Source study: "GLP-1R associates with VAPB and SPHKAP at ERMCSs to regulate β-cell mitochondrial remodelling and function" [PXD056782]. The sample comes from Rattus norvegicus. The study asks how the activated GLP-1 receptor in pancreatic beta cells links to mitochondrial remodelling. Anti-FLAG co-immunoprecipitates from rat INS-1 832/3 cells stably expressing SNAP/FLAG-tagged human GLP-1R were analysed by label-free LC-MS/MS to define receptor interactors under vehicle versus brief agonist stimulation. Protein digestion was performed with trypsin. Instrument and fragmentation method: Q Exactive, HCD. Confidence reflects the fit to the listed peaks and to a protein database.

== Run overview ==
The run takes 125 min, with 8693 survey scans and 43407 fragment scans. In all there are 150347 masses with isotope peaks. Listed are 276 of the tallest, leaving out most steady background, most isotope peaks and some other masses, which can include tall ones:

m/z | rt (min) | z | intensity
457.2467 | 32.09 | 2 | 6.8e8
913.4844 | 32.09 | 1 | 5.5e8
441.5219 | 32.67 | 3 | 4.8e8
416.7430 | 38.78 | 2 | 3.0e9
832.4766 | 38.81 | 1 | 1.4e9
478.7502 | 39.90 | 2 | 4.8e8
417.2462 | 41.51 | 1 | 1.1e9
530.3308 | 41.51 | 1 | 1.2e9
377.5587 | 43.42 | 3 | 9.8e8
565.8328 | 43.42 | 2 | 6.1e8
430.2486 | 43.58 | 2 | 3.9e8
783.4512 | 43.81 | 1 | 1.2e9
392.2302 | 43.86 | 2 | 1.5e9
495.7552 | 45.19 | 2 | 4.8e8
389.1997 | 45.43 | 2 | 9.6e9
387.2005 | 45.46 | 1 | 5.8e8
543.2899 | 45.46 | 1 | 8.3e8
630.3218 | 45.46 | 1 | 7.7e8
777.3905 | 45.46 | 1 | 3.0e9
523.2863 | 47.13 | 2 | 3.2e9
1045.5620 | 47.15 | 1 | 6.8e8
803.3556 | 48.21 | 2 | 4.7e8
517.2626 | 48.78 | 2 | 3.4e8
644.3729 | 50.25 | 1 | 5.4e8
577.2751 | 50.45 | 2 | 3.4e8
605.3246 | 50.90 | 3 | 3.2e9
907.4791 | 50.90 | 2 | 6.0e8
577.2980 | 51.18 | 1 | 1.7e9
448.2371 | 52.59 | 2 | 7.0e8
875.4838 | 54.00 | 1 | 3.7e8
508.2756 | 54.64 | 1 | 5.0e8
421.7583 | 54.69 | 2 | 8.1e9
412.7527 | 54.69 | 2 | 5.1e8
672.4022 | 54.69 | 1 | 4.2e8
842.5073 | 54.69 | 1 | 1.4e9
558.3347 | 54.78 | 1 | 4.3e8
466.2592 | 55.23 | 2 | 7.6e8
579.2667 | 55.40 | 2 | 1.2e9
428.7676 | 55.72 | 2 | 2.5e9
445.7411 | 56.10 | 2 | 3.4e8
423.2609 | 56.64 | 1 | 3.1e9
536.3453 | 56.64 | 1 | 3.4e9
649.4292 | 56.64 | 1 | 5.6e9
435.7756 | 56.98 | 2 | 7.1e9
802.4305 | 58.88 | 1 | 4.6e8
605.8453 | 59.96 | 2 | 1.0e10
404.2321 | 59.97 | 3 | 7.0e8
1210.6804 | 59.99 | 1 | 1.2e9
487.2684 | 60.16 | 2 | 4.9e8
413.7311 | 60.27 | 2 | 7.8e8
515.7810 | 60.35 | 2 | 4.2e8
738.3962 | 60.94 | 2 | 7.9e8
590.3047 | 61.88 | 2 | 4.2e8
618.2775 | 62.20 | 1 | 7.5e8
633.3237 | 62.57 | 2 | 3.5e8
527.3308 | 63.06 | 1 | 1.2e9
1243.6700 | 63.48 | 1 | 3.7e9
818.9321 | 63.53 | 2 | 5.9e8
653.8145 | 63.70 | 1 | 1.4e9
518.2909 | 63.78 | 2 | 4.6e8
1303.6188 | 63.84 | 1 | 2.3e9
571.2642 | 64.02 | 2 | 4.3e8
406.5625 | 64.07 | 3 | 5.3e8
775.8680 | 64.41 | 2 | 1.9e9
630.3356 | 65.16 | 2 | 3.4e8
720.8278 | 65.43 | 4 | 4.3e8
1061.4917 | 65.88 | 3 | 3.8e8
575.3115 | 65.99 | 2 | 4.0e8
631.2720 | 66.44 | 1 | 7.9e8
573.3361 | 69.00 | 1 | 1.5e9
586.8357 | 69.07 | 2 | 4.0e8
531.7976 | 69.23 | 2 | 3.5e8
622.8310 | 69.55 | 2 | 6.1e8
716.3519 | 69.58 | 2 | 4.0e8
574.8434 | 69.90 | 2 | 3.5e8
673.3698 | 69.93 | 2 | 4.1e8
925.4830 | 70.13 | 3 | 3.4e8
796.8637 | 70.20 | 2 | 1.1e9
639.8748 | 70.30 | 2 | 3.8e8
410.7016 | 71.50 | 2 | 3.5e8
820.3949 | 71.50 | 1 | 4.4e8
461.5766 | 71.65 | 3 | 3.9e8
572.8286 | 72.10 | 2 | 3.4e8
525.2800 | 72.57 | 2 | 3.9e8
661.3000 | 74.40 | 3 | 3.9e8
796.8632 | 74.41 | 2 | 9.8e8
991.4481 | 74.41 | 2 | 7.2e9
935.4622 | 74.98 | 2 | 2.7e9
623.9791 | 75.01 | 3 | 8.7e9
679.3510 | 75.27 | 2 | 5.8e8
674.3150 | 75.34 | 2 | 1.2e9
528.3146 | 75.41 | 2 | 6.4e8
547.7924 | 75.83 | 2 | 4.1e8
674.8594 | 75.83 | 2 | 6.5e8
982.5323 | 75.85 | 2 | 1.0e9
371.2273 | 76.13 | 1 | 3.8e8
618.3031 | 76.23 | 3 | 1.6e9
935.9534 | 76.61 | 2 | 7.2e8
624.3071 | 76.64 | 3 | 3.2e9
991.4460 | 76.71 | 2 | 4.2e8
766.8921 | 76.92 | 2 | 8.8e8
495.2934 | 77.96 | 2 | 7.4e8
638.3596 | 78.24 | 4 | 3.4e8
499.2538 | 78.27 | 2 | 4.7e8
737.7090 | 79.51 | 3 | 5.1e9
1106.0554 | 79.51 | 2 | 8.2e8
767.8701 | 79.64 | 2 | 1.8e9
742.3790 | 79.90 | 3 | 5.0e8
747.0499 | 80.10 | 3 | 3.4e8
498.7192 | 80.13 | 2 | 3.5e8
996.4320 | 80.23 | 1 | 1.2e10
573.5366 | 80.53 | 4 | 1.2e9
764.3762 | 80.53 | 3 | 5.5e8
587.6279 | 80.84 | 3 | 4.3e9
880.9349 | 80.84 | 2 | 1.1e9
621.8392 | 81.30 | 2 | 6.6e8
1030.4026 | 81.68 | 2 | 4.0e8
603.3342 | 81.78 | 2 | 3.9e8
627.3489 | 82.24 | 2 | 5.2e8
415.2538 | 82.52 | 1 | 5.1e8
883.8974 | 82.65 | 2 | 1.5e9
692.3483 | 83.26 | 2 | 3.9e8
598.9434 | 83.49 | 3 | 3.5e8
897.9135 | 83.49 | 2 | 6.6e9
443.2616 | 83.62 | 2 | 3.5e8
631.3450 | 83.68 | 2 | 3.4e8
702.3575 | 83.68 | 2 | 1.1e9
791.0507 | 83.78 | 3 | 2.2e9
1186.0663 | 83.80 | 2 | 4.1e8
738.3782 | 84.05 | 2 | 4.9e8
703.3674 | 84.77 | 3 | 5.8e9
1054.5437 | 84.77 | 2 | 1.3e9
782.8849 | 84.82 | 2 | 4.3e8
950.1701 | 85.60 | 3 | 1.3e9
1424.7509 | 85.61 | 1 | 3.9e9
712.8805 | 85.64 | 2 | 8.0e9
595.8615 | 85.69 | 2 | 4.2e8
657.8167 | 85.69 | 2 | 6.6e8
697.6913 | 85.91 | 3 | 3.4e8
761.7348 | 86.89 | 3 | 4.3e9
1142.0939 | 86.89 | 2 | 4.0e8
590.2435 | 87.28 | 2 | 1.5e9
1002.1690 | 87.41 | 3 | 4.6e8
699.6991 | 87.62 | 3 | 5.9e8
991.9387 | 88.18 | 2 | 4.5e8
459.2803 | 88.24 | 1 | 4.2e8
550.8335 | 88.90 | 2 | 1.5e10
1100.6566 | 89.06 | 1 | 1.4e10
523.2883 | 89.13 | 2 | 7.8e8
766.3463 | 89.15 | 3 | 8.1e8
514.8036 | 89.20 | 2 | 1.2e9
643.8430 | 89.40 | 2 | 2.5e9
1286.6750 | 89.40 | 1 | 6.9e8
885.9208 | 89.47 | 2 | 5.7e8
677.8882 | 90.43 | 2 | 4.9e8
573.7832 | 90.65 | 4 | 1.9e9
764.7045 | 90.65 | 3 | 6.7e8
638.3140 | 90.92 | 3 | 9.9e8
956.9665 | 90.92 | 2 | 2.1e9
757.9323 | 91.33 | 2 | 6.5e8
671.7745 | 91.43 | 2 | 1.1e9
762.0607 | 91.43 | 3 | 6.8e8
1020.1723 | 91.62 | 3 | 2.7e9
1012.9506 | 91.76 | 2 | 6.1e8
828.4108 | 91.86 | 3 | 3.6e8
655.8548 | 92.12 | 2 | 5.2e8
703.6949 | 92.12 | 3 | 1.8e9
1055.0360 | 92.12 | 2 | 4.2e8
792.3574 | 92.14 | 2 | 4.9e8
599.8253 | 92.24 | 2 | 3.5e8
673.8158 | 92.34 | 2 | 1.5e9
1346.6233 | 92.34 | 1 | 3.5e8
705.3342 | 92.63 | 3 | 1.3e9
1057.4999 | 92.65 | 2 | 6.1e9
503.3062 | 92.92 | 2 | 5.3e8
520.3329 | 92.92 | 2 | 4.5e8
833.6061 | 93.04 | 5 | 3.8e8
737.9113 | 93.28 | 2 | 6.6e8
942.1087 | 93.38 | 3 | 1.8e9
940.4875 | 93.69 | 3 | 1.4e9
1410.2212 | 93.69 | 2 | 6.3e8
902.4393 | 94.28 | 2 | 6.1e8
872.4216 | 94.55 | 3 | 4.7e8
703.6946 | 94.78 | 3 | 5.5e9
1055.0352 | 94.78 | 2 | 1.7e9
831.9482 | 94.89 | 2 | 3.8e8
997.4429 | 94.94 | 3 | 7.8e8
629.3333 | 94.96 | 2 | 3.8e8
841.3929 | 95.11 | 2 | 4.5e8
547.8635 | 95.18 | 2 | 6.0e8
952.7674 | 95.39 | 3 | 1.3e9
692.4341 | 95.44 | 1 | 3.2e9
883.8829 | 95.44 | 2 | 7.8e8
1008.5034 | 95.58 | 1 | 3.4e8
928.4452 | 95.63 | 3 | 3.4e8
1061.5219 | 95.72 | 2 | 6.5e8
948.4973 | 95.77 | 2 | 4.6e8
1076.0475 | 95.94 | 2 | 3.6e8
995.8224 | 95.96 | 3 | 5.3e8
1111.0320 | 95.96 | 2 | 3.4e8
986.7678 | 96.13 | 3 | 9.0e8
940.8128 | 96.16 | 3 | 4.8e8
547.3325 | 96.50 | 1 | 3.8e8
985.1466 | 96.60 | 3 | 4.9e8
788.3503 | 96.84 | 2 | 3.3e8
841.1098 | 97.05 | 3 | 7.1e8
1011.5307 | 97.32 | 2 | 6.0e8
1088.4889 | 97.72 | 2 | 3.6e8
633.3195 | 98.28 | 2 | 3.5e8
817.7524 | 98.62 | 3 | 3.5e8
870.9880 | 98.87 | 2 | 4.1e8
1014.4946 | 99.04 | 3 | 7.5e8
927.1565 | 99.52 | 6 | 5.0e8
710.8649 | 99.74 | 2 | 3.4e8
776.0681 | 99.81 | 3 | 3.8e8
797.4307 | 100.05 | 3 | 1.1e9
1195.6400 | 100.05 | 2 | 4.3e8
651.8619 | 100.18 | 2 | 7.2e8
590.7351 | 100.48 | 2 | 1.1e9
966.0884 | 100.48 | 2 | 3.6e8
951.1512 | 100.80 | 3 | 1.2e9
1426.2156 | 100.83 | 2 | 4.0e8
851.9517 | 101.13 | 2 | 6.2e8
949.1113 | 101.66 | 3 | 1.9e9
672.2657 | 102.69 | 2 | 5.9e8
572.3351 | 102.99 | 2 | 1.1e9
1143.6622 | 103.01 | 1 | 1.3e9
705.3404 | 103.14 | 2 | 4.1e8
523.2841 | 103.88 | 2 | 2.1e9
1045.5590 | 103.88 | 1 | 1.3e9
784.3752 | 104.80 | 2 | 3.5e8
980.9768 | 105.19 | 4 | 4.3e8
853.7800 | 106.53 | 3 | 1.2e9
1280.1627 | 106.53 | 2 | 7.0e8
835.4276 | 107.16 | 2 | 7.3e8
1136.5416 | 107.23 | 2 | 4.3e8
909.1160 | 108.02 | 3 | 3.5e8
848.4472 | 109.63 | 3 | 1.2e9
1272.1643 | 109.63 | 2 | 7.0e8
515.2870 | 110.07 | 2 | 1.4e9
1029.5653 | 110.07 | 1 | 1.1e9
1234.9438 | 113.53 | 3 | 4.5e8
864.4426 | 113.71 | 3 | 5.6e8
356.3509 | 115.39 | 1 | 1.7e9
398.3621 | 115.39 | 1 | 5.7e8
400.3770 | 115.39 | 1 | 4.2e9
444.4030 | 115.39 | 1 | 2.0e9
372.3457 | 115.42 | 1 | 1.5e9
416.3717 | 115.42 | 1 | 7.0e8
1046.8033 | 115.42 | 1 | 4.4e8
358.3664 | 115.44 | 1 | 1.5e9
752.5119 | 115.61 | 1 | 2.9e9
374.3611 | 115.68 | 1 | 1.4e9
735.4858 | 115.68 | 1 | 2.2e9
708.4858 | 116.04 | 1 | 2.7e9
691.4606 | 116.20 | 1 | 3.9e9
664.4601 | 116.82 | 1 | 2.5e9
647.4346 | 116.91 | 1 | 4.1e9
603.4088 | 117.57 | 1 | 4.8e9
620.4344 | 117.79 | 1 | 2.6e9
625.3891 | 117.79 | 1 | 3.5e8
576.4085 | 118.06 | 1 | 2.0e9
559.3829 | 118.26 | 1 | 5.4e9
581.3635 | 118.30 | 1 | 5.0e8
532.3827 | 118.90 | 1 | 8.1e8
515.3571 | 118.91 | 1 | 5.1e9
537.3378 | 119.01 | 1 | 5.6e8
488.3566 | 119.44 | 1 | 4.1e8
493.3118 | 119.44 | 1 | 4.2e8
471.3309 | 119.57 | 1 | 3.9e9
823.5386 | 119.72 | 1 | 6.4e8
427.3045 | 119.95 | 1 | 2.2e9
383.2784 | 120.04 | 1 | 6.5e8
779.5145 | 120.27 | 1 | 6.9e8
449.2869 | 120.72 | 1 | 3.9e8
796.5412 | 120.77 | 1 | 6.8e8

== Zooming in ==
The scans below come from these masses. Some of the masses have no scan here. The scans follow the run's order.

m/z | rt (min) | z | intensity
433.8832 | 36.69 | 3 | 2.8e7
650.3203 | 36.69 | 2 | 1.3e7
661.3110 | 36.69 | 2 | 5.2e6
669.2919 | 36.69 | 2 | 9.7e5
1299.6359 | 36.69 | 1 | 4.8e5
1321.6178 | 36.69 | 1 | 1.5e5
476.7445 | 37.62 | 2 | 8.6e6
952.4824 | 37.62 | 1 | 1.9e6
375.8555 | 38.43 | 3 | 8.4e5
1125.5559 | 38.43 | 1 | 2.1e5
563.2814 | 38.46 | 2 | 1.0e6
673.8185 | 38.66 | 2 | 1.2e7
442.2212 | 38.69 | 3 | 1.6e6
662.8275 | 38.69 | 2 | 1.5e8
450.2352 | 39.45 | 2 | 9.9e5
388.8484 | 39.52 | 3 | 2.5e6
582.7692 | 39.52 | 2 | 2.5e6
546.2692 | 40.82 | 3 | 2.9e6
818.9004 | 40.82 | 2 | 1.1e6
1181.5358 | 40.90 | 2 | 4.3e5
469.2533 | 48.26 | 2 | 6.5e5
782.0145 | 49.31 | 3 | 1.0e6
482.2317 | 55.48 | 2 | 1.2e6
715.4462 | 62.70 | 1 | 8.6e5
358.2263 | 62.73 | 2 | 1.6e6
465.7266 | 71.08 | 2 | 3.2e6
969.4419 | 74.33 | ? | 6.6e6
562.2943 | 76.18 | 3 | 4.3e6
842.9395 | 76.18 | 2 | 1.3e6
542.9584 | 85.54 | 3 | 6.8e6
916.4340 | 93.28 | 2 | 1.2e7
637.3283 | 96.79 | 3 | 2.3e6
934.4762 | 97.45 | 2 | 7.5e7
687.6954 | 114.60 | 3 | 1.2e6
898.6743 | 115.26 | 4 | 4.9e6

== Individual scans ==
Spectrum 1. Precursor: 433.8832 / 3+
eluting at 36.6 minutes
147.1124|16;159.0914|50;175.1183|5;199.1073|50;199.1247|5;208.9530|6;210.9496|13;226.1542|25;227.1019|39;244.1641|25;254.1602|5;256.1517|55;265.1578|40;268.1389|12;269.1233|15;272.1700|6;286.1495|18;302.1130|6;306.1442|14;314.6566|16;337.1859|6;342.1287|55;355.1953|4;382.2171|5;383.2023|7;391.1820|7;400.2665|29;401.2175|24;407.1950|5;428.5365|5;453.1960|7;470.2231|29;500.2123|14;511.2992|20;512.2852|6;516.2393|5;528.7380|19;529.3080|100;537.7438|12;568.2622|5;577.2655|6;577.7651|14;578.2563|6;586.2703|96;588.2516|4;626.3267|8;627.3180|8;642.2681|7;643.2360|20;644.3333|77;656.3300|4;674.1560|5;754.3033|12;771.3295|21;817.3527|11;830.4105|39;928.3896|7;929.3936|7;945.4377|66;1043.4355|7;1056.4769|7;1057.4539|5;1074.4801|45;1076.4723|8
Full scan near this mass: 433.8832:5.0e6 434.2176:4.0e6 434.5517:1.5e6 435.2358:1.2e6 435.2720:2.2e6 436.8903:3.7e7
Explained peaks: y1 147.1124 | y2 244.1641 | y3 400.2665 | y4 529.3080 | y4++ 265.1578 | y5 644.3333 | y6 830.4105 | y7 945.4377 | y8 1074.4801 | y8++ 537.7438 | y9++ 586.2703 | y9+++ 391.1820 | b2 226.1542 | b3 355.1953 | b4 470.2231 | b6 771.3295 | b8 1056.4769 | b8++ 528.7380 | b9++ 577.2655 | y4-H2O 511.2992 | y4-NH3 512.2852 | y4-H2O++ 256.1517 | y5-H2O 626.3267 | y6-NH3++ 407.1950 | y8-NH3 1057.4539 | b3-H2O 337.1859 | b4-NH3 453.1960 | b4-NH3++ 227.1019 | b6-NH3 754.3033 | b9-H2O++ 568.2622 | int(RP) 254.1602 | int(ER-H2O) 268.1389 | int(ER) 286.1495 | int(DW) 302.1130 | int(PED) 342.1287 | int(ERP) 383.2023 | int(PEDWD) 643.2360 | W immonium 159.0914
Interpretation: KPEDWDERPK [99%]

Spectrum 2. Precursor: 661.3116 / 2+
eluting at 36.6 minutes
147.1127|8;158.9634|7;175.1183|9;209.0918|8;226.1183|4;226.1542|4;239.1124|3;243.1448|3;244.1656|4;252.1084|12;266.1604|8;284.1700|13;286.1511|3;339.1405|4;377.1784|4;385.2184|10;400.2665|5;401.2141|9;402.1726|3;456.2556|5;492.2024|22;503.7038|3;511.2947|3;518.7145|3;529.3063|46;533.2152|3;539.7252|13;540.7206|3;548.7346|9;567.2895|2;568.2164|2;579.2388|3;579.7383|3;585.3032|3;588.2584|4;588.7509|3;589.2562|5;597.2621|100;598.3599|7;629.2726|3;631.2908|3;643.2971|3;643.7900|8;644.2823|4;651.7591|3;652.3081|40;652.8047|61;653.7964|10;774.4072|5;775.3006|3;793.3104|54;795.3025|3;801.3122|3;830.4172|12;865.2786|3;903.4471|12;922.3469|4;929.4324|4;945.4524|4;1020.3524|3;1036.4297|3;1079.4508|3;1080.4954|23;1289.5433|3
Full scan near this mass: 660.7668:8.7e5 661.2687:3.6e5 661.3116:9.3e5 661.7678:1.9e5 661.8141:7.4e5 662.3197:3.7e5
Compared with scan 1, the neutral mass is about 21.98 Da heavier. Shared peaks include scan 1's b2, y1, y2, y3, y4, y6 and y7. Shifted by that mass, divided by the ion's charge: that scan's b3 to 377.1784, b4 to 492.2024, b6 to 793.3104, b8++ to 539.7252, b9++ to 588.2584.
Explained peaks: y1 147.1127 | y2 244.1656 | y3 400.2665 | y4 529.3063 | y6 830.4172 | y7 945.4524 | y8++ 548.7346 | y9++ 597.2621 | b2 226.1542 | b3 377.1784 | b4 492.2024 | b6 793.3104 | b7 922.3469 | b8++ 539.7252 | b9++ 588.2584 | y4-H2O 511.2947 | y8-NH3 1079.4508 | y9-NH3++ 588.7509 | b6-H2O 775.3006 | b9-NH3++ 579.7383 | precursor-H2O++ 652.3081 | precursor-NH3++ 652.8047 | int(ER) 286.1511
Interpretation: KPEDWDERPK with a sodium ion in place of a proton (+21.982 Da) (unlocalised) [90%]

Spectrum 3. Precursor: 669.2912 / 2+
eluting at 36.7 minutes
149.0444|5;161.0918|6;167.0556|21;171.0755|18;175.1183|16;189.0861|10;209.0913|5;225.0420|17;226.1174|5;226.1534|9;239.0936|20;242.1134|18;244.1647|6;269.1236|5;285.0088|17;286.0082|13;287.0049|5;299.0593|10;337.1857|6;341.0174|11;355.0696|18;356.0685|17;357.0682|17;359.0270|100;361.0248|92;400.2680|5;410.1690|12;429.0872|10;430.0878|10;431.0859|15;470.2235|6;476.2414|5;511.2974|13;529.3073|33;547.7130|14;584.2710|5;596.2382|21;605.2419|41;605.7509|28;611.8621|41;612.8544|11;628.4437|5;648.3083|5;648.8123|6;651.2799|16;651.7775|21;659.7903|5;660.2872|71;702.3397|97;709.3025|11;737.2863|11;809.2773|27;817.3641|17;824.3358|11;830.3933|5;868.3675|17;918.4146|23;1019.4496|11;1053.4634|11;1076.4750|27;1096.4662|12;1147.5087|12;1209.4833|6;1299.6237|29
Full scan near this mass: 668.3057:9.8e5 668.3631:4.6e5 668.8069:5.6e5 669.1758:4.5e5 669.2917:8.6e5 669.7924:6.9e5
Compared with scan 1, this peptide measures about 37.94 Da heavier. The peaks in common include scan 1's b2, b4, y2, y3 and y4. Shifted by that mass, divided by the ion's charge: scan 1's b6 to 809.2773, b8++ to 547.7130, b9++ to 596.2382, y6 to 868.3675, y9++ to 605.2419.
Explained peaks: y2 244.1647 | y3 400.2680 | y4 529.3073 | y6 868.3675 | y9 1209.4833 | y9++ 605.2419 | b2 226.1534 | b4 470.2235 | b6 809.2773 | b8++ 547.7130 | b9++ 596.2382 | y4-H2O 511.2974 | b3-H2O 337.1857 | precursor-H2O++ 660.2872
Interpretation: KPEDWDERPK and a calcium ion in place of two protons (+37.947 Da), position not fixed by the fragments [90%]

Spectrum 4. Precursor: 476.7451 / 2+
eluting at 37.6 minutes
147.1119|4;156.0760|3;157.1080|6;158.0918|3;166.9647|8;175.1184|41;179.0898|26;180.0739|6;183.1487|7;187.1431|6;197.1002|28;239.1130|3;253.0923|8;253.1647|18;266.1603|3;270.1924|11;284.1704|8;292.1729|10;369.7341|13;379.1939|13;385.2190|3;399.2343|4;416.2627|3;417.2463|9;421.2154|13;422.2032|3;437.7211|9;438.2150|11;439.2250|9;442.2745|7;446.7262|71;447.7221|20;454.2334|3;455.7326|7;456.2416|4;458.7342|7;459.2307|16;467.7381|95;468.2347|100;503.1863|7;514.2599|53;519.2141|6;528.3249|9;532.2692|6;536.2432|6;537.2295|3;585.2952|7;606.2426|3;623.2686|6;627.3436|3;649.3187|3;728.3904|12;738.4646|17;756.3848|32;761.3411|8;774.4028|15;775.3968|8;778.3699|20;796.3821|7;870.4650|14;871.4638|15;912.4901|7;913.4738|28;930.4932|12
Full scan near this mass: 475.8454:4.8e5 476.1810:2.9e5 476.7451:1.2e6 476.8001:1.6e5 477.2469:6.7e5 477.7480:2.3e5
Explained peaks: y1 175.1184 | y3 417.2463 | y4 532.2692 | b2 270.1924 | b3 421.2154 | b4 536.2432 | b5 649.3187 | b6 778.3699 | y1-H2O 157.1080 | y1-NH3 158.0918 | y3-H2O 399.2343 | y4-H2O 514.2599 | b2-NH3 253.1647 | b4-NH3 519.2141 | b6-NH3 761.3411 | precursor-H2O++ 467.7381 | precursor-NH3++ 468.2347
Interpretation: LREDLER, carrying a sodium ion in place of a proton (+21.982 Da) at an undetermined site [90%]

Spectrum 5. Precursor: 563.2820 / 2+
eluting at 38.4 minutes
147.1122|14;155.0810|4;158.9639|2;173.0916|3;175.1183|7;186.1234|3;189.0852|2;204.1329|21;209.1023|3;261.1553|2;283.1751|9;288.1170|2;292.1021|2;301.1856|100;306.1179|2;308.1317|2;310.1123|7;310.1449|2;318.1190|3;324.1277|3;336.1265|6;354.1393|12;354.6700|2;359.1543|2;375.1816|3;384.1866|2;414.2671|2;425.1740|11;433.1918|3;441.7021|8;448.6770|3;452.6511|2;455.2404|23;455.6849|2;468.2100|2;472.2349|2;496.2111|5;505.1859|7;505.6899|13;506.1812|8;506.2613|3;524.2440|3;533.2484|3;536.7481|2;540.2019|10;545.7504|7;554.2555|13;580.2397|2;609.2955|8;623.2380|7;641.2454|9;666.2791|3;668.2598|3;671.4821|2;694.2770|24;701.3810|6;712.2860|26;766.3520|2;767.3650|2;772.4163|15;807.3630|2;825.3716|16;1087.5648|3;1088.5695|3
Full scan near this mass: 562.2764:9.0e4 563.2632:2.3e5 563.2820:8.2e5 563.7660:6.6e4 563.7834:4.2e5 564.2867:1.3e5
Explained peaks: y1 147.1122 | y2 204.1329 | y3 301.1856 | y4 414.2671 | y7 701.3810 | y8 772.4163 | y9++ 455.2404 | b3 354.1393 | b4 425.1740 | b5 540.2019 | b6 641.2454 | b7 712.2860 | b8 825.3716 | y2-H2O 186.1234 | y3-H2O 283.1751 | b3-H2O 336.1265 | b6-H2O 623.2380 | b7-H2O 694.2770 | b8-H2O 807.3630 | a2 189.0852 | int(PG) 155.0810 | int(TA) 173.0916 | int(HA) 209.1023 | int(ADT) 288.1170 | int(HAD) 324.1277 | int(ADTA) 359.1543
Interpretation: DTHADTALPGK [99%]

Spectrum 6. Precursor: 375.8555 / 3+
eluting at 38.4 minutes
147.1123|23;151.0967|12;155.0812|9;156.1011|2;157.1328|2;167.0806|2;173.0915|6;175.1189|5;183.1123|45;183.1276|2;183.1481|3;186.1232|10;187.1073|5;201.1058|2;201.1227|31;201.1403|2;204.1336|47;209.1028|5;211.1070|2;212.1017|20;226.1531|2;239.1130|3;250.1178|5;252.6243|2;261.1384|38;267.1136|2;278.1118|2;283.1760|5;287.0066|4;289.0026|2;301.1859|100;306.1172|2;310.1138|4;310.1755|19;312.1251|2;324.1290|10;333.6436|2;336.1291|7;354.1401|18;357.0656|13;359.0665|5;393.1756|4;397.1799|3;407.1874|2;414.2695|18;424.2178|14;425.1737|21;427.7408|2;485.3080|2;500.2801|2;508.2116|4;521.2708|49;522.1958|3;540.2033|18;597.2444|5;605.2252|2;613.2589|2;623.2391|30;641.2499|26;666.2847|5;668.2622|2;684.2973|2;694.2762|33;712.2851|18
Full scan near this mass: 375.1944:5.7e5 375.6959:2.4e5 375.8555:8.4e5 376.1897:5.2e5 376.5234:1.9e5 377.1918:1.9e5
The same neutral mass as scan 5, at another charge and at about the same time. The peaks in common include that scan's b4, b5, b6, b7, y1, y2, y3 and y4.
Explained peaks: y1 147.1123 | y2 204.1336 | y3 301.1859 | y3++ 151.0967 | y4 414.2695 | y5 485.3080 | b3 354.1401 | b4 425.1737 | b5 540.2033 | b6 641.2499 | b7 712.2851 | y2-H2O 186.1232 | y2-NH3 187.1073 | y3-H2O 283.1760 | b3-H2O 336.1291 | b5-H2O 522.1958 | b6-H2O 623.2391 | b6-H2O++ 312.1251 | b7-H2O 694.2762 | a4 397.1799 | a6 613.2589 | a7 684.2973 | int(PG) 155.0812 | int(TA) 173.0915 | int(HA) 209.1028 | int(TH) 239.1130 | int(HAD) 324.1290
Interpretation: DTHADTALPGK [99%]

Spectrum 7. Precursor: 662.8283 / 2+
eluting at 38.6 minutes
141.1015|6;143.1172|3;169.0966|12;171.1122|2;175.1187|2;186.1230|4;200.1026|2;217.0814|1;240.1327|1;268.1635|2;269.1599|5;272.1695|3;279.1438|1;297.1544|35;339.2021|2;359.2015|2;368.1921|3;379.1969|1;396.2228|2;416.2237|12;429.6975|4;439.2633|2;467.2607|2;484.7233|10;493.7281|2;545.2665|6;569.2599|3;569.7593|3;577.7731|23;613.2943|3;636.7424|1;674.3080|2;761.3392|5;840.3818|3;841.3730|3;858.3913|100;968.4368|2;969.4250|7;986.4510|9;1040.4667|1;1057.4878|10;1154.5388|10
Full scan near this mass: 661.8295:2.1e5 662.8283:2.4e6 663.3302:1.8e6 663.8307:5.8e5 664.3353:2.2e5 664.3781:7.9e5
Explained peaks: y1 175.1187 | y3 359.2015 | y4 416.2237 | y5 545.2665 | y6 674.3080 | y7 761.3392 | y8 858.3913 | y8++ 429.6975 | y9 986.4510 | y9++ 493.7281 | y10 1057.4878 | y11 1154.5388 | y11++ 577.7731 | y12++ 613.2943 | b2 171.1122 | b3 268.1635 | b4 339.2021 | b5 467.2607 | y8-H2O 840.3818 | y8-NH3 841.3730 | y9-H2O 968.4368 | y9-NH3 969.4250 | y9-H2O++ 484.7233 | y10-NH3 1040.4667 | y11-NH3++ 569.2599 | a2 143.1172 | a5 439.2633 | int(AP-CO) 141.1015 | int(AP) 169.0966 | int(AQ) 200.1026 | int(SE) 217.0814 | int(APA) 240.1327 | int(PAQ) 297.1544 | int(APAQ) 368.1921 | y11-NH3++ iso1 569.7593
Interpretation: VAPAQPSEEGPSR [99%]

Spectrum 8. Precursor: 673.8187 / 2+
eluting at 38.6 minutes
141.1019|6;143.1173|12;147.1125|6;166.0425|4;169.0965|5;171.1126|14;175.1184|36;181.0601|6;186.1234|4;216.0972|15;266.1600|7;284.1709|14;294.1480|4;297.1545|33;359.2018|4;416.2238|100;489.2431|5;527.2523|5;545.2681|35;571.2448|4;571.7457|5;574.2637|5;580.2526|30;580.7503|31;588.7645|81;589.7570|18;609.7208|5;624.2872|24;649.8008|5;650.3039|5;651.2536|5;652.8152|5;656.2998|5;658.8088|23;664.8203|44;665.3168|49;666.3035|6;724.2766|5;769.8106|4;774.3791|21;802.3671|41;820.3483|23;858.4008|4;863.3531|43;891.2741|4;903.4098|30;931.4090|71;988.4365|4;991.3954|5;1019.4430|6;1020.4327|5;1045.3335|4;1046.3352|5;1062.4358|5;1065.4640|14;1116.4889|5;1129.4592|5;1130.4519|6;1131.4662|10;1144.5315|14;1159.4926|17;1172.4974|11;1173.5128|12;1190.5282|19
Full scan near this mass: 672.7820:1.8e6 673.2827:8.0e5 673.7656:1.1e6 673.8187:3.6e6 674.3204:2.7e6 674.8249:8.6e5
Explained peaks: none made
Interpretation: none found

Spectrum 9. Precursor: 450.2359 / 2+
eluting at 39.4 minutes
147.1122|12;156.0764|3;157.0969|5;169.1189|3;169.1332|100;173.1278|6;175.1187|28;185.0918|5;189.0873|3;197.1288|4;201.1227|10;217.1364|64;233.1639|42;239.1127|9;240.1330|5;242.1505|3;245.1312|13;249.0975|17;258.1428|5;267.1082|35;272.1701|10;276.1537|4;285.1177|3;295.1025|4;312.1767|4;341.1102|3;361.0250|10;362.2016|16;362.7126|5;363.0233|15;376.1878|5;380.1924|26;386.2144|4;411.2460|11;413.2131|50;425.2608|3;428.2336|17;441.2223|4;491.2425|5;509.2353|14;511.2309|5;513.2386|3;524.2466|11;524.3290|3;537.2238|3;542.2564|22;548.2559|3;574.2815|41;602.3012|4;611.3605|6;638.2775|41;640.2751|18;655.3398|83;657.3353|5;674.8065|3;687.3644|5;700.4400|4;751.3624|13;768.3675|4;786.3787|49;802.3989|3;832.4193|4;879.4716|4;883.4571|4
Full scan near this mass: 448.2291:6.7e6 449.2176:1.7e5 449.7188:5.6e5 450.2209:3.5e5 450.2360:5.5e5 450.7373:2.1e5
Explained peaks: y1 147.1122 | y2 276.1537 | y3 413.2131 | y4 542.2564 | y5 655.3398 | y6 786.3787 | b2 245.1312 | y2-H2O 258.1428 | y4-H2O 524.2466 | y6-H2O 768.3675 | a2 217.1364 | int(LEH) 380.1924 | int(LEHE) 509.2353 | int(MLEH) 511.2309
Interpretation: LMLEHEK [99%]

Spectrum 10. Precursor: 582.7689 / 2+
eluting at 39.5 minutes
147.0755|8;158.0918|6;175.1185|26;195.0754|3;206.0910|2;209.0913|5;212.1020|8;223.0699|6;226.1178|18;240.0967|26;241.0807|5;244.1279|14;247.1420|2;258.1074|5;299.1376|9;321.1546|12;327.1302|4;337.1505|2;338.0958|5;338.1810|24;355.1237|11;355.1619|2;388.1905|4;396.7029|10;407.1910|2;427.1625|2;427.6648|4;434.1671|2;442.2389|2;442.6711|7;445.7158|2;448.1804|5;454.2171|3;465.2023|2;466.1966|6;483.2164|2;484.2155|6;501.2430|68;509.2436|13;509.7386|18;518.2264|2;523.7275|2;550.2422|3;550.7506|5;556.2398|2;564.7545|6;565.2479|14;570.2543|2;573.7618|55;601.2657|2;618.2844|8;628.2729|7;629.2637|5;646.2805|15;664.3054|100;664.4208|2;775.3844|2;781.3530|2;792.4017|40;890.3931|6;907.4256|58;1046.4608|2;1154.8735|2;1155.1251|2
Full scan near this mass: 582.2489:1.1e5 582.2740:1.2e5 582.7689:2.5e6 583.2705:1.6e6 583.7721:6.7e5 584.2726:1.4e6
Explained peaks: y1 175.1185 | y2 338.1810 | y3 501.2430 | y5 792.4017 | y5++ 396.7029 | y6 907.4256 | y6++ 454.2171 | b2 258.1074 | y1-NH3 158.0918 | y2-NH3 321.1546 | y3-NH3 484.2155 | y5-NH3++ 388.1905 | y6-NH3 890.3931 | y7-H2O++ 509.2436 | y7-NH3++ 509.7386 | b2-H2O 240.0967 | b2-NH3 241.0807 | b3-H2O 355.1237 | b4-H2O 483.2164 | b5-H2O 646.2805 | precursor-H2O++ 573.7618 | int(DK) 244.1279 | int(YY-CO) 299.1376 | int(YY) 327.1302 | int(DKY) 407.1910 | int(DKYY) 570.2543
Interpretation: EQDKYYYR [99%]

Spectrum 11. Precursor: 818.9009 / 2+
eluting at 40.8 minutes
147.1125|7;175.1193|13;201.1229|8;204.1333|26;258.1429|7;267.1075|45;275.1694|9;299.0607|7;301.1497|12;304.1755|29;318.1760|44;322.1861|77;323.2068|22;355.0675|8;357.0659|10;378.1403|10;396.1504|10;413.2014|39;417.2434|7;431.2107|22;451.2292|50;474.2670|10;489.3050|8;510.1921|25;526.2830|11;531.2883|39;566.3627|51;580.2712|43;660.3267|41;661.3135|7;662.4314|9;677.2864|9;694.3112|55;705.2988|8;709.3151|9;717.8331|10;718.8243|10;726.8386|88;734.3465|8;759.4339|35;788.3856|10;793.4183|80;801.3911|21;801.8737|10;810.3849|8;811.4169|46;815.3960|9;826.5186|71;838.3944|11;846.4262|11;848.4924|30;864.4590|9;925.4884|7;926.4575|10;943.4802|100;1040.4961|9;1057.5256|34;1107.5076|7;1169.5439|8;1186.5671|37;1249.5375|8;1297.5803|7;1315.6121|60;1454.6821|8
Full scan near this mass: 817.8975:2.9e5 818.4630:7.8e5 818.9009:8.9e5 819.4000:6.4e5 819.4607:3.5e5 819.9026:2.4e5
Explained peaks: y1 147.1125 | y2 204.1333 | y3 318.1760 | y4 417.2434 | y5 474.2670 | y6 531.2883 | y7 660.3267 | y9 846.4262 | y10 943.4802 | y11 1057.5256 | y12 1186.5671 | y13 1315.6121 | y14++ 726.8386 | b3 322.1861 | b4 451.2292 | b5 580.2712 | b6 694.3112 | y3-NH3 301.1497 | y10-NH3 926.4575 | y11-NH3 1040.4961 | y12-NH3 1169.5439 | y14-H2O++ 717.8331 | b3-H2O 304.1755 | b6-NH3 677.2864 | precursor-NH3++ 810.3849 | int(HE) 267.1075 | int(HEE-H2O) 378.1403 | int(HEE) 396.1504 | int(PSVE) 413.2014 | int(HEEN) 510.1921
Interpretation: AIHEENPSVEGGVNGK [99%]

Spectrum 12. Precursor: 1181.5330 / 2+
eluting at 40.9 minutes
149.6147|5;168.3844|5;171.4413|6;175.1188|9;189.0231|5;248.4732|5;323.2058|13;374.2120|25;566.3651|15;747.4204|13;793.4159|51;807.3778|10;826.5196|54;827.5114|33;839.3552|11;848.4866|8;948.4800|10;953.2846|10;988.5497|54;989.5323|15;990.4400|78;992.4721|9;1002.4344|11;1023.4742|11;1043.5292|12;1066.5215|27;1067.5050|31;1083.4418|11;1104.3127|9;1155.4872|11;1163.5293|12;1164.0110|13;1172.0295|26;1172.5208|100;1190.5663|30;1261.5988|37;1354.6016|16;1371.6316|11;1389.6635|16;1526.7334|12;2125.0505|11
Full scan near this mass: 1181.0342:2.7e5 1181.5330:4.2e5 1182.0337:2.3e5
Explained peaks: y1 175.1188 | y3 374.2120 | y9 990.4400 | y11 1190.5663 | y12 1261.5988 | y13 1389.6635 | y14 1526.7334 | y15++ 807.3778 | b14 1371.6316 | b11-NH3 1083.4418 | b14-NH3 1354.6016 | precursor-H2O++ 1172.0295 | precursor-NH3++ 1172.5208
Interpretation: QASSSSAESHQASLPSTESDQAR at M+1 [90%]

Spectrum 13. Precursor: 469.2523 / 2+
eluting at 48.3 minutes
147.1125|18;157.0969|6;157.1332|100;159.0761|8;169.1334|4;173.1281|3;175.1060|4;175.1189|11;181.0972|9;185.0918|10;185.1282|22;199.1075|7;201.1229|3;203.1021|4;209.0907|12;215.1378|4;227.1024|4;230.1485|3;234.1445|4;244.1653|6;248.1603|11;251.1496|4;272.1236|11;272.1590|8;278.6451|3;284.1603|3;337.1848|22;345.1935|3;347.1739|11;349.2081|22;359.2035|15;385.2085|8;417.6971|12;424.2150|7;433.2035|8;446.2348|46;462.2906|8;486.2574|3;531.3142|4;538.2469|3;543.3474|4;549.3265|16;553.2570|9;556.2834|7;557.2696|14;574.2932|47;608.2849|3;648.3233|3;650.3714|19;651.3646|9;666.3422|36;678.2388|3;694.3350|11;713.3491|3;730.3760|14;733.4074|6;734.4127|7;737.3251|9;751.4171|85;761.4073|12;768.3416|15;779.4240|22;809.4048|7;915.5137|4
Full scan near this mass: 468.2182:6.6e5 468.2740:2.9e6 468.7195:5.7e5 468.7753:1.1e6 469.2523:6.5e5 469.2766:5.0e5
Explained peaks: y1 147.1125 | y2 244.1653 | y5 553.2570 | y6 666.3422 | y7 779.4240 | b2 159.0761 | b3 272.1590 | b7 694.3350 | y4-NH3 385.2085 | y7-H2O 761.4073
Interpretation: SAILEASPK with a sodium ion in place of a proton (+21.982 Da) (unlocalised) [90%]

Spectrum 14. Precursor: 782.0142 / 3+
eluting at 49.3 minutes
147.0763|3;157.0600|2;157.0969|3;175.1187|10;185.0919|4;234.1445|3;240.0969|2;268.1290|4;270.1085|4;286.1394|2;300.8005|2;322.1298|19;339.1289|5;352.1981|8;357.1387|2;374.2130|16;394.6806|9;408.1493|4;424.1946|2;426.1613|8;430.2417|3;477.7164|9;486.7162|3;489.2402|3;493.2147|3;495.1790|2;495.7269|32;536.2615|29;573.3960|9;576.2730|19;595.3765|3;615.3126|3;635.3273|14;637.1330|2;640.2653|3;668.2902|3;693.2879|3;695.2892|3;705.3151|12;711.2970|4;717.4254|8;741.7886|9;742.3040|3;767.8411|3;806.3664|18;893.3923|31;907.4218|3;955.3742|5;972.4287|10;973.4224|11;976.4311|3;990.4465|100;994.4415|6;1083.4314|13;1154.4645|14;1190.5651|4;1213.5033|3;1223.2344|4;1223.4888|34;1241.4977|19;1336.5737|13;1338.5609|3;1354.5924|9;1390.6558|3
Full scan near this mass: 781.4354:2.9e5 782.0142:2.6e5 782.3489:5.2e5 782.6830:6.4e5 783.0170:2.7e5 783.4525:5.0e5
Explained peaks: y1 175.1187 | y3 374.2130 | y4 489.2402 | y5 576.2730 | y6 705.3151 | y7 806.3664 | y8 893.3923 | y9 990.4465 | y9++ 495.7269 | y11 1190.5651 | y17++ 907.4218 | y19++ 994.4415 | b3 270.1085 | b4 357.1387 | b10 955.3742 | b11 1083.4314 | b12 1154.4645 | b13 1241.4977 | b14 1354.5924 | y7-H2O++ 394.6806 | y9-H2O 972.4287 | y9-NH3 973.4224 | y9-H2O++ 486.7162 | b4-H2O 339.1289 | b5-H2O 426.1613 | b13-H2O 1223.4888 | b14-H2O 1336.5737 | a13 1213.5033 | int(PS-CO) 157.0969 | int(PS) 185.0919 | int(PST-H2O) 268.1290 | int(PST) 286.1394 | int(SHQA) 424.1946
Interpretation: [Gln->pyro-Glu]-QASSSSAESHQASLPSTESDQAR [99%]

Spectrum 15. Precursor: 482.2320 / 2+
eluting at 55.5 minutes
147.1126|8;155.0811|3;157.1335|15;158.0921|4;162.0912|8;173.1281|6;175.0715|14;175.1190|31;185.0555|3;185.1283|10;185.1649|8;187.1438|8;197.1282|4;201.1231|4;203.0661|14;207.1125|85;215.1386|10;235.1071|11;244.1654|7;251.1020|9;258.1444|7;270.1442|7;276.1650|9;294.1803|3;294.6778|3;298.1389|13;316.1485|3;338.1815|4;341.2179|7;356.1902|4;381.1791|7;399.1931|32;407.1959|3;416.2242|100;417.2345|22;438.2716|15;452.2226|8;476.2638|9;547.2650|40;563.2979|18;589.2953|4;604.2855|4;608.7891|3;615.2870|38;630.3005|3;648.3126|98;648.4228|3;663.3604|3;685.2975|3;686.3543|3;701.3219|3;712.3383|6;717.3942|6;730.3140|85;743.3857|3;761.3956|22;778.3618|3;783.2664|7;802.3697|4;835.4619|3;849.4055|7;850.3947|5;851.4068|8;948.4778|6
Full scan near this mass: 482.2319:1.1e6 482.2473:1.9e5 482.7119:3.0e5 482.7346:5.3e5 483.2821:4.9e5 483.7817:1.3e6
Explained peaks: y1 175.1190 | y4 416.2242 | y5 547.2650 | y6 648.3126 | y7 761.3956 | b2 203.0661 | b3 316.1485 | y1-NH3 158.0921 | y6-H2O 630.3005 | y7-H2O 743.3857 | b2-H2O 185.0555 | b3-H2O 298.1389 | a2 175.0715 | int(PG) 155.0811 | int(SL-CO) 173.1281 | int(LT-CO) 187.1438 | int(LT-H2O) 197.1282 | int(SL) 201.1231 | int(LT) 215.1386
Interpretation: DSLTMPGSR [99%]

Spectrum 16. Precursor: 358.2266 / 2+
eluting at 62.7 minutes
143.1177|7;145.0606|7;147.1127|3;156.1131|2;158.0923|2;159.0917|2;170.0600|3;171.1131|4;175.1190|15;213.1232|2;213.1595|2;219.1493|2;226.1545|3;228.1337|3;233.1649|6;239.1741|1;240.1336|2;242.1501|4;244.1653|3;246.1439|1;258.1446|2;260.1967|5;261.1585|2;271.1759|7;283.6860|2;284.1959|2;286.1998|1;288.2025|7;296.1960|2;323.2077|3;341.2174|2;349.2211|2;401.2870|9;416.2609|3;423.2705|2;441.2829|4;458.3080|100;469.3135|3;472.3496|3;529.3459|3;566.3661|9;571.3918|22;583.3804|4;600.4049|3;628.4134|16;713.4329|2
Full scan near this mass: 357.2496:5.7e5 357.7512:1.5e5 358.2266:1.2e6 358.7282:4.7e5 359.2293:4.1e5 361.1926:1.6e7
Explained peaks: y1 175.1190 | y2 288.2025 | y3 401.2870 | y4 458.3080 | y5 571.3918 | y5++ 286.1998 | y6 628.4134 | b2 145.0606 | b3 258.1446 | y1-NH3 158.0923 | y2-NH3 271.1759 | y4-NH3 441.2829 | b3-H2O 240.1336 | precursor-H2O++ 349.2211 | int(GL-CO) 143.1177 | int(GL) 171.1131 | int(GLG) 228.1337 | int(LGL) 284.1959 | int(GLGL) 341.2174
Interpretation: SGLGLLR [99%]

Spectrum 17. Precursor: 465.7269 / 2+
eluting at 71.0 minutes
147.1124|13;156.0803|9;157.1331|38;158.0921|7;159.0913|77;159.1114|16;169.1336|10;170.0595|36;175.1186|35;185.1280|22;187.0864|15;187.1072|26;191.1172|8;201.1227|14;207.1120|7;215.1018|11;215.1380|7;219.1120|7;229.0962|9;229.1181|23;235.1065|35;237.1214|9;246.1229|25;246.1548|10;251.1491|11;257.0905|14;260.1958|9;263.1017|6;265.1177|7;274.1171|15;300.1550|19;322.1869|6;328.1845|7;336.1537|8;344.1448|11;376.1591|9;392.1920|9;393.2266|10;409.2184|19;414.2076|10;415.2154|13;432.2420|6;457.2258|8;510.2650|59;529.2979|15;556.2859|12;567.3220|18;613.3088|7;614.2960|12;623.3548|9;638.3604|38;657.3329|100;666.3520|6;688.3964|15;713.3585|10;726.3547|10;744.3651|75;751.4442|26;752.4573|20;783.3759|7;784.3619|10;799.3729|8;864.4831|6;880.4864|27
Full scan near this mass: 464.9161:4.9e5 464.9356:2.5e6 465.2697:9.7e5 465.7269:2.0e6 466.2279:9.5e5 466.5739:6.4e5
Explained peaks: y1 175.1186 | y2 246.1548 | y3 409.2184 | y4 510.2650 | y5 657.3329 | y6 744.3651 | b2 274.1171 | y1-NH3 158.0921 | y3-NH3 392.1920 | y6-H2O 726.3547 | a2 246.1229 | int(SFT) 336.1537 | W immonium 159.0913
Interpretation: WSFTYAR [99%]

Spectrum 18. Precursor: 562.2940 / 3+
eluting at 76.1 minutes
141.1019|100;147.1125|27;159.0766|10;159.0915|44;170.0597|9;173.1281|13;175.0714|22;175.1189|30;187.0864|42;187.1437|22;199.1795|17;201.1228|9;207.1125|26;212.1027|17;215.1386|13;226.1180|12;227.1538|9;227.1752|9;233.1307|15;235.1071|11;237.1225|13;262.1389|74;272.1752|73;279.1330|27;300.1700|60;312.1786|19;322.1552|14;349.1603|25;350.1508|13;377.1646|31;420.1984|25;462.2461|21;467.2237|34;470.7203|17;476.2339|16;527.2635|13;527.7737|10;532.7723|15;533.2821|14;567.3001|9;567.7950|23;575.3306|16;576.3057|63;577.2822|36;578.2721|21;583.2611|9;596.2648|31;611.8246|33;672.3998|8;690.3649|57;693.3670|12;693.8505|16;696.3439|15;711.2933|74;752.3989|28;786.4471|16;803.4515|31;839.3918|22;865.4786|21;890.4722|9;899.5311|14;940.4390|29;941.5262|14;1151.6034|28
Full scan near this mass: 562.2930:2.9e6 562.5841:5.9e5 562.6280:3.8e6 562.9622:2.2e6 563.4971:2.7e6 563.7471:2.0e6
Explained peaks: y1 147.1125 | y2 262.1389 | y3 377.1646 | y4 476.2339 | y5 577.2822 | y6 690.3649 | y7 803.4515 | y9++ 527.7737 | y10 1151.6034 | y10++ 576.3057 | y11++ 611.8246 | b2 300.1700 | y8-NH3++ 462.2461 | y10-H2O++ 567.3001 | y10-NH3++ 567.7950 | a2 272.1752 | int(TV-CO) 173.1281 | int(IT-CO) 187.1437 | int(II-CO) 199.1795 | int(TV) 201.1228 | int(YA-CO) 207.1125 | int(PN) 212.1027 | int(IT) 215.1386 | int(II) 227.1752 | int(YA) 235.1071 | int(WY-CO) 322.1552 | int(PNH) 349.1603 | int(WY) 350.1508 | int(APNH) 420.1984 | int(PNHII) 575.3306 | W immonium 159.0915
Interpretation: LWYAPNHIITVDDK [98%]

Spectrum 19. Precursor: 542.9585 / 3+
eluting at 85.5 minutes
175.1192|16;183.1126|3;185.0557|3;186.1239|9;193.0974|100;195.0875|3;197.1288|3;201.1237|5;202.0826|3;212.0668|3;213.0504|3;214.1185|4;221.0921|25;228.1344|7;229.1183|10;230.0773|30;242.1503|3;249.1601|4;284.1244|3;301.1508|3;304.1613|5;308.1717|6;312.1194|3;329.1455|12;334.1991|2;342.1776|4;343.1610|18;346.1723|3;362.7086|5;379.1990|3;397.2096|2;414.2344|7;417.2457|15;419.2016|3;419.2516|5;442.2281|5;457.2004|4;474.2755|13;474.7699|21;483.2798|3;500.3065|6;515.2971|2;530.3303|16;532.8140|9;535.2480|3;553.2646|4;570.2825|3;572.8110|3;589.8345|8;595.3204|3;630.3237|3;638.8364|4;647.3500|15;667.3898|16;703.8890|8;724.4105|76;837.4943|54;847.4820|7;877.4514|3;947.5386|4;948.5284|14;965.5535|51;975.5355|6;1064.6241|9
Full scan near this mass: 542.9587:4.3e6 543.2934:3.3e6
Explained peaks: y1 175.1192 | y2 304.1613 | y3 417.2457 | y4 530.3303 | y5 667.3898 | y5++ 334.1991 | y6 724.4105 | y6++ 362.7086 | y7 837.4943 | y7++ 419.2516 | y8 965.5535 | y8++ 483.2798 | y9 1064.6241 | y9++ 532.8140 | y10++ 589.8345 | y11++ 647.3500 | y12++ 703.8890 | b2 221.0921 | y8-H2O 947.5386 | y8-NH3 948.5284 | y8-H2O++ 474.2755 | y8-NH3++ 474.7699 | y11-NH3++ 638.8364 | a2 193.0974 | int(NV-CO) 186.1239 | int(GH) 195.0875 | int(LD-CO) 201.1237 | int(DN-CO) 202.0826 | int(NV) 214.1185 | int(VQ) 228.1344 | int(LD) 229.1183 | int(DN) 230.0773 | int(QL) 242.1503 | int(LGH) 308.1717 | int(DNV) 329.1455 | int(NVQ) 342.1776 | int(LDN) 343.1610 | int(LDNV) 442.2281
Interpretation: GYLDNVQLGHILER [99%]

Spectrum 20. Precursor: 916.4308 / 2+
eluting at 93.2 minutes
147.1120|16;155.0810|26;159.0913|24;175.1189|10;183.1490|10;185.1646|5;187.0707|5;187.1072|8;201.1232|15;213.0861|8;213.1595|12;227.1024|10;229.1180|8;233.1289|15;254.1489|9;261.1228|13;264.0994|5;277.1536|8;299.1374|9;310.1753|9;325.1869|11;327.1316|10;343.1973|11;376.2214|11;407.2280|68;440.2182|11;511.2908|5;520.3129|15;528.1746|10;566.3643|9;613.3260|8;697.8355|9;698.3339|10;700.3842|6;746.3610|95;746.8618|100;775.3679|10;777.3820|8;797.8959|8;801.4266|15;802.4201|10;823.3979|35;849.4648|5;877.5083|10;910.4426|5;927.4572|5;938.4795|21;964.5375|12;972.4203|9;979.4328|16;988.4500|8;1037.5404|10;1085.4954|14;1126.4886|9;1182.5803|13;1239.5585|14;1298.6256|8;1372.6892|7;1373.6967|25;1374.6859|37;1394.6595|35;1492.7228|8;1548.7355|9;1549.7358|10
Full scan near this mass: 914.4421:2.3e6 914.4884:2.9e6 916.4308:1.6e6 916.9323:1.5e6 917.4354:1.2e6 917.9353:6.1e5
Explained peaks: y1 147.1120 | y2 310.1753 | y3 407.2280 | y4 520.3129 | y7 877.5083 | y8 964.5375 | y10 1182.5803 | y12 1394.6595 | y12++ 697.8355 | y13++ 746.3610 | y14 1548.7355 | y15++ 823.3979 | b2 187.0707 | int(PPDCD) 528.1746 | y12++ iso1 698.3339 | y13++ iso1 746.8618 | y14 iso1 1549.7358
Interpretation: GEPGPPDCDSPLFLPYK [99%]

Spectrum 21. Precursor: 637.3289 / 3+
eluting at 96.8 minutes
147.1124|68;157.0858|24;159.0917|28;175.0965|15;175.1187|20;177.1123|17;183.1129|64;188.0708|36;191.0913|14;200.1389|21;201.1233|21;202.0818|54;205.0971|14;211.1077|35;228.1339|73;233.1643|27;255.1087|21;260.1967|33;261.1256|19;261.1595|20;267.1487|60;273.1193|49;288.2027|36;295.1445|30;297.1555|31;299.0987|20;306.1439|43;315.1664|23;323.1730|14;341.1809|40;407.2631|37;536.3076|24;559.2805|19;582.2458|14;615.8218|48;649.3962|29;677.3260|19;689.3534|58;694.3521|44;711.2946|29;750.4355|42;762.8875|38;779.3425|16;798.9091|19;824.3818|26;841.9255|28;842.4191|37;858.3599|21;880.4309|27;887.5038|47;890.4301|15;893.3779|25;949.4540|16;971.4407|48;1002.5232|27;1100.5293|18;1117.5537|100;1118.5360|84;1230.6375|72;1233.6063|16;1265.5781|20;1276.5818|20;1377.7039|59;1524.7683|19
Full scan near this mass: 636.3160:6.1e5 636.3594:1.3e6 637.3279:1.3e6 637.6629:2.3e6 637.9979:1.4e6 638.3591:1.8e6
Explained peaks: y1 147.1124 | y2 260.1967 | y3 407.2631 | y4 536.3076 | y5 649.3962 | y6 750.4355 | y7 887.5038 | y8 1002.5232 | y9 1117.5537 | y9++ 559.2805 | y10 1230.6375 | y10++ 615.8218 | y11 1377.7039 | y11++ 689.3534 | y12 1524.7683 | y12++ 762.8875 | y14++ 841.9255 | b2 228.1339 | b3 315.1664 | y9-NH3 1100.5293 | b2-NH3 211.1077 | b3-H2O 297.1555 | b8-H2O 890.4301 | a2 200.1389 | int(NS) 202.0818 | int(FL-CO) 233.1643 | int(NSA-H2O) 255.1087 | int(FL) 261.1595 | int(FF-CO) 267.1487 | int(NSA) 273.1193 | int(FF) 295.1445 | int(SAF) 306.1439
Interpretation: INSAFFLDDHTLEFLK [99%]

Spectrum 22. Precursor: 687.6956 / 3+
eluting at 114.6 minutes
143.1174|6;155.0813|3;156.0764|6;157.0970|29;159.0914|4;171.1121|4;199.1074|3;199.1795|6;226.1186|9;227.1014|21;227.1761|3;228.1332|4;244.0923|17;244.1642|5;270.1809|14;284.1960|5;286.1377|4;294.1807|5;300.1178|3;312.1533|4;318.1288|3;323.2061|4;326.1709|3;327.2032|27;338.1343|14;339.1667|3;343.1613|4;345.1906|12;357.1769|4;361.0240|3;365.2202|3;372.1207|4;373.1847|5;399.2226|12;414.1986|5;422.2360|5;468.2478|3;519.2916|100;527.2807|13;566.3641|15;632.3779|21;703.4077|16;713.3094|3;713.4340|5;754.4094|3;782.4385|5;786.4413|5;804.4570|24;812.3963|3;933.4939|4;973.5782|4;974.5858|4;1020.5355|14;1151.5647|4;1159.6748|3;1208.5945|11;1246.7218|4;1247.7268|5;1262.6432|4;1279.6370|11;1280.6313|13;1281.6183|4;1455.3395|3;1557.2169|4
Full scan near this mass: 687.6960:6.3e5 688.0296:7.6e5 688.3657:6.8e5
Explained peaks: y2 294.1807 | y3 365.2202 | y4 422.2360 | y5 519.2916 | y6 632.3779 | y7 703.4077 | y8 804.4570 | y9 933.4939 | y10 1020.5355 | y11 1151.5647 | y12 1208.5945 | y13 1279.6370 | b1 157.0970 | b2 270.1809 | b3 327.2032 | b7 782.4385 | y8-H2O 786.4413 | int(IG-CO) 143.1174 | int(PG) 155.0813 | int(IG) 171.1121 | int(PGA) 226.1186 | int(QV) 228.1332 | int(DQ) 244.0923 | int(IGL) 284.1960 | int(GLD) 286.1377 | int(SET-H2O) 300.1178 | int(SET) 318.1288 | int(DQV) 343.1613 | int(LDQ) 357.1769 | int(PGAF) 373.1847 | int(IGLD) 399.2226 | int(GLDQ) 414.1986 | y13 iso1 1280.6313
Interpretation: [Carbamyl]-IIGLDQVAGMSETALPGAFK [90%]

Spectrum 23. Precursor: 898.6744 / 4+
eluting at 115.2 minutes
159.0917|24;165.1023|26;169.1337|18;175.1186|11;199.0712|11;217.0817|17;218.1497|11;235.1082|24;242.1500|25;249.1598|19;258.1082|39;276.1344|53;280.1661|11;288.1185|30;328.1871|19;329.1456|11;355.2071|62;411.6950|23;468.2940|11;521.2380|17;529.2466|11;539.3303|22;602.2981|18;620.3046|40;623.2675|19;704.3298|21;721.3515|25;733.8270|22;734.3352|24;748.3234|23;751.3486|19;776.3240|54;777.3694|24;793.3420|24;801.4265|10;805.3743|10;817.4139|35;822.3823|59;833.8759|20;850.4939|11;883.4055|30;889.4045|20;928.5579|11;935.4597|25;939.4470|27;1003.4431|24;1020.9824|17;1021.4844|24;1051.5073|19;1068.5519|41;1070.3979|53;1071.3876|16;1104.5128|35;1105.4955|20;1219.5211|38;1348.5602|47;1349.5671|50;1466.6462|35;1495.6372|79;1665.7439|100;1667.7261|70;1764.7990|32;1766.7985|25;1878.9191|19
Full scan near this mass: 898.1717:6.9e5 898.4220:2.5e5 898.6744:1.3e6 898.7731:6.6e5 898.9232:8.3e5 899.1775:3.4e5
Explained peaks: none made
Interpretation: no confident match

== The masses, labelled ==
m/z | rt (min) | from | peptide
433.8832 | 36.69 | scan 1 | KPEDWDERPK
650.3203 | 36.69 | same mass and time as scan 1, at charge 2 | KPEDWDERPK
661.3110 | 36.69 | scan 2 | KPEDWDERPK and a sodium ion in place of a proton (+21.982 Da), position not fixed by the fragments
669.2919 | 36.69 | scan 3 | KPEDWDERPK, carrying a calcium ion in place of two protons (+37.947 Da) at an undetermined site
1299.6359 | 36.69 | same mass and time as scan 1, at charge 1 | KPEDWDERPK
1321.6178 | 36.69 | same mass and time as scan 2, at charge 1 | KPEDWDERPK plus a sodium ion in place of a proton (+21.982 Da), site not determined
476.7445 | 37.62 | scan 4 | LREDLER, carrying a sodium ion in place of a proton (+21.982 Da) at an undetermined site
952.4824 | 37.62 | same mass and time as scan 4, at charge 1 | LREDLER plus a sodium ion in place of a proton (+21.982 Da), site not determined
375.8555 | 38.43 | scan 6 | DTHADTALPGK
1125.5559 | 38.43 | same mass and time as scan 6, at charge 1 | DTHADTALPGK
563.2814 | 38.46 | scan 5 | DTHADTALPGK
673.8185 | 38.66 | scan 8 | unknown
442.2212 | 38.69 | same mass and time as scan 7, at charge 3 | VAPAQPSEEGPSR
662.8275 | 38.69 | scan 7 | VAPAQPSEEGPSR
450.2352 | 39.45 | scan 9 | LMLEHEK
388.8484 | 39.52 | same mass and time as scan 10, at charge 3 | EQDKYYYR
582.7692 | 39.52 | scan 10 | EQDKYYYR
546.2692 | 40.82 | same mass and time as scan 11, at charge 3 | AIHEENPSVEGGVNGK
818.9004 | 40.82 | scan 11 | AIHEENPSVEGGVNGK
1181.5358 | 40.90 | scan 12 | QASSSSAESHQASLPSTESDQAR at M+1
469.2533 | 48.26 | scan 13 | SAILEASPK, carrying a sodium ion in place of a proton (+21.982 Da) at an undetermined site
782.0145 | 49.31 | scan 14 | [Gln->pyro-Glu]-QASSSSAESHQASLPSTESDQAR
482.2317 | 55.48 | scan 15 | DSLTMPGSR
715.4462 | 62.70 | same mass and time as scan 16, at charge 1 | SGLGLLR
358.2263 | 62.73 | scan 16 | SGLGLLR
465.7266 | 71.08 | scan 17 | WSFTYAR
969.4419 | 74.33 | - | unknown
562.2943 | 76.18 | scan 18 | LWYAPNHIITVDDK
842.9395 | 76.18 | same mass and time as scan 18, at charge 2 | LWYAPNHIITVDDK
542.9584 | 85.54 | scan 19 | GYLDNVQLGHILER
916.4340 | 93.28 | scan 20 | GEPGPPDCDSPLFLPYK
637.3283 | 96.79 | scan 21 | INSAFFLDDHTLEFLK
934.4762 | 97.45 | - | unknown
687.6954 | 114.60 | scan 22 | [Carbamyl]-IIGLDQVAGMSETALPGAFK
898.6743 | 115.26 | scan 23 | unknown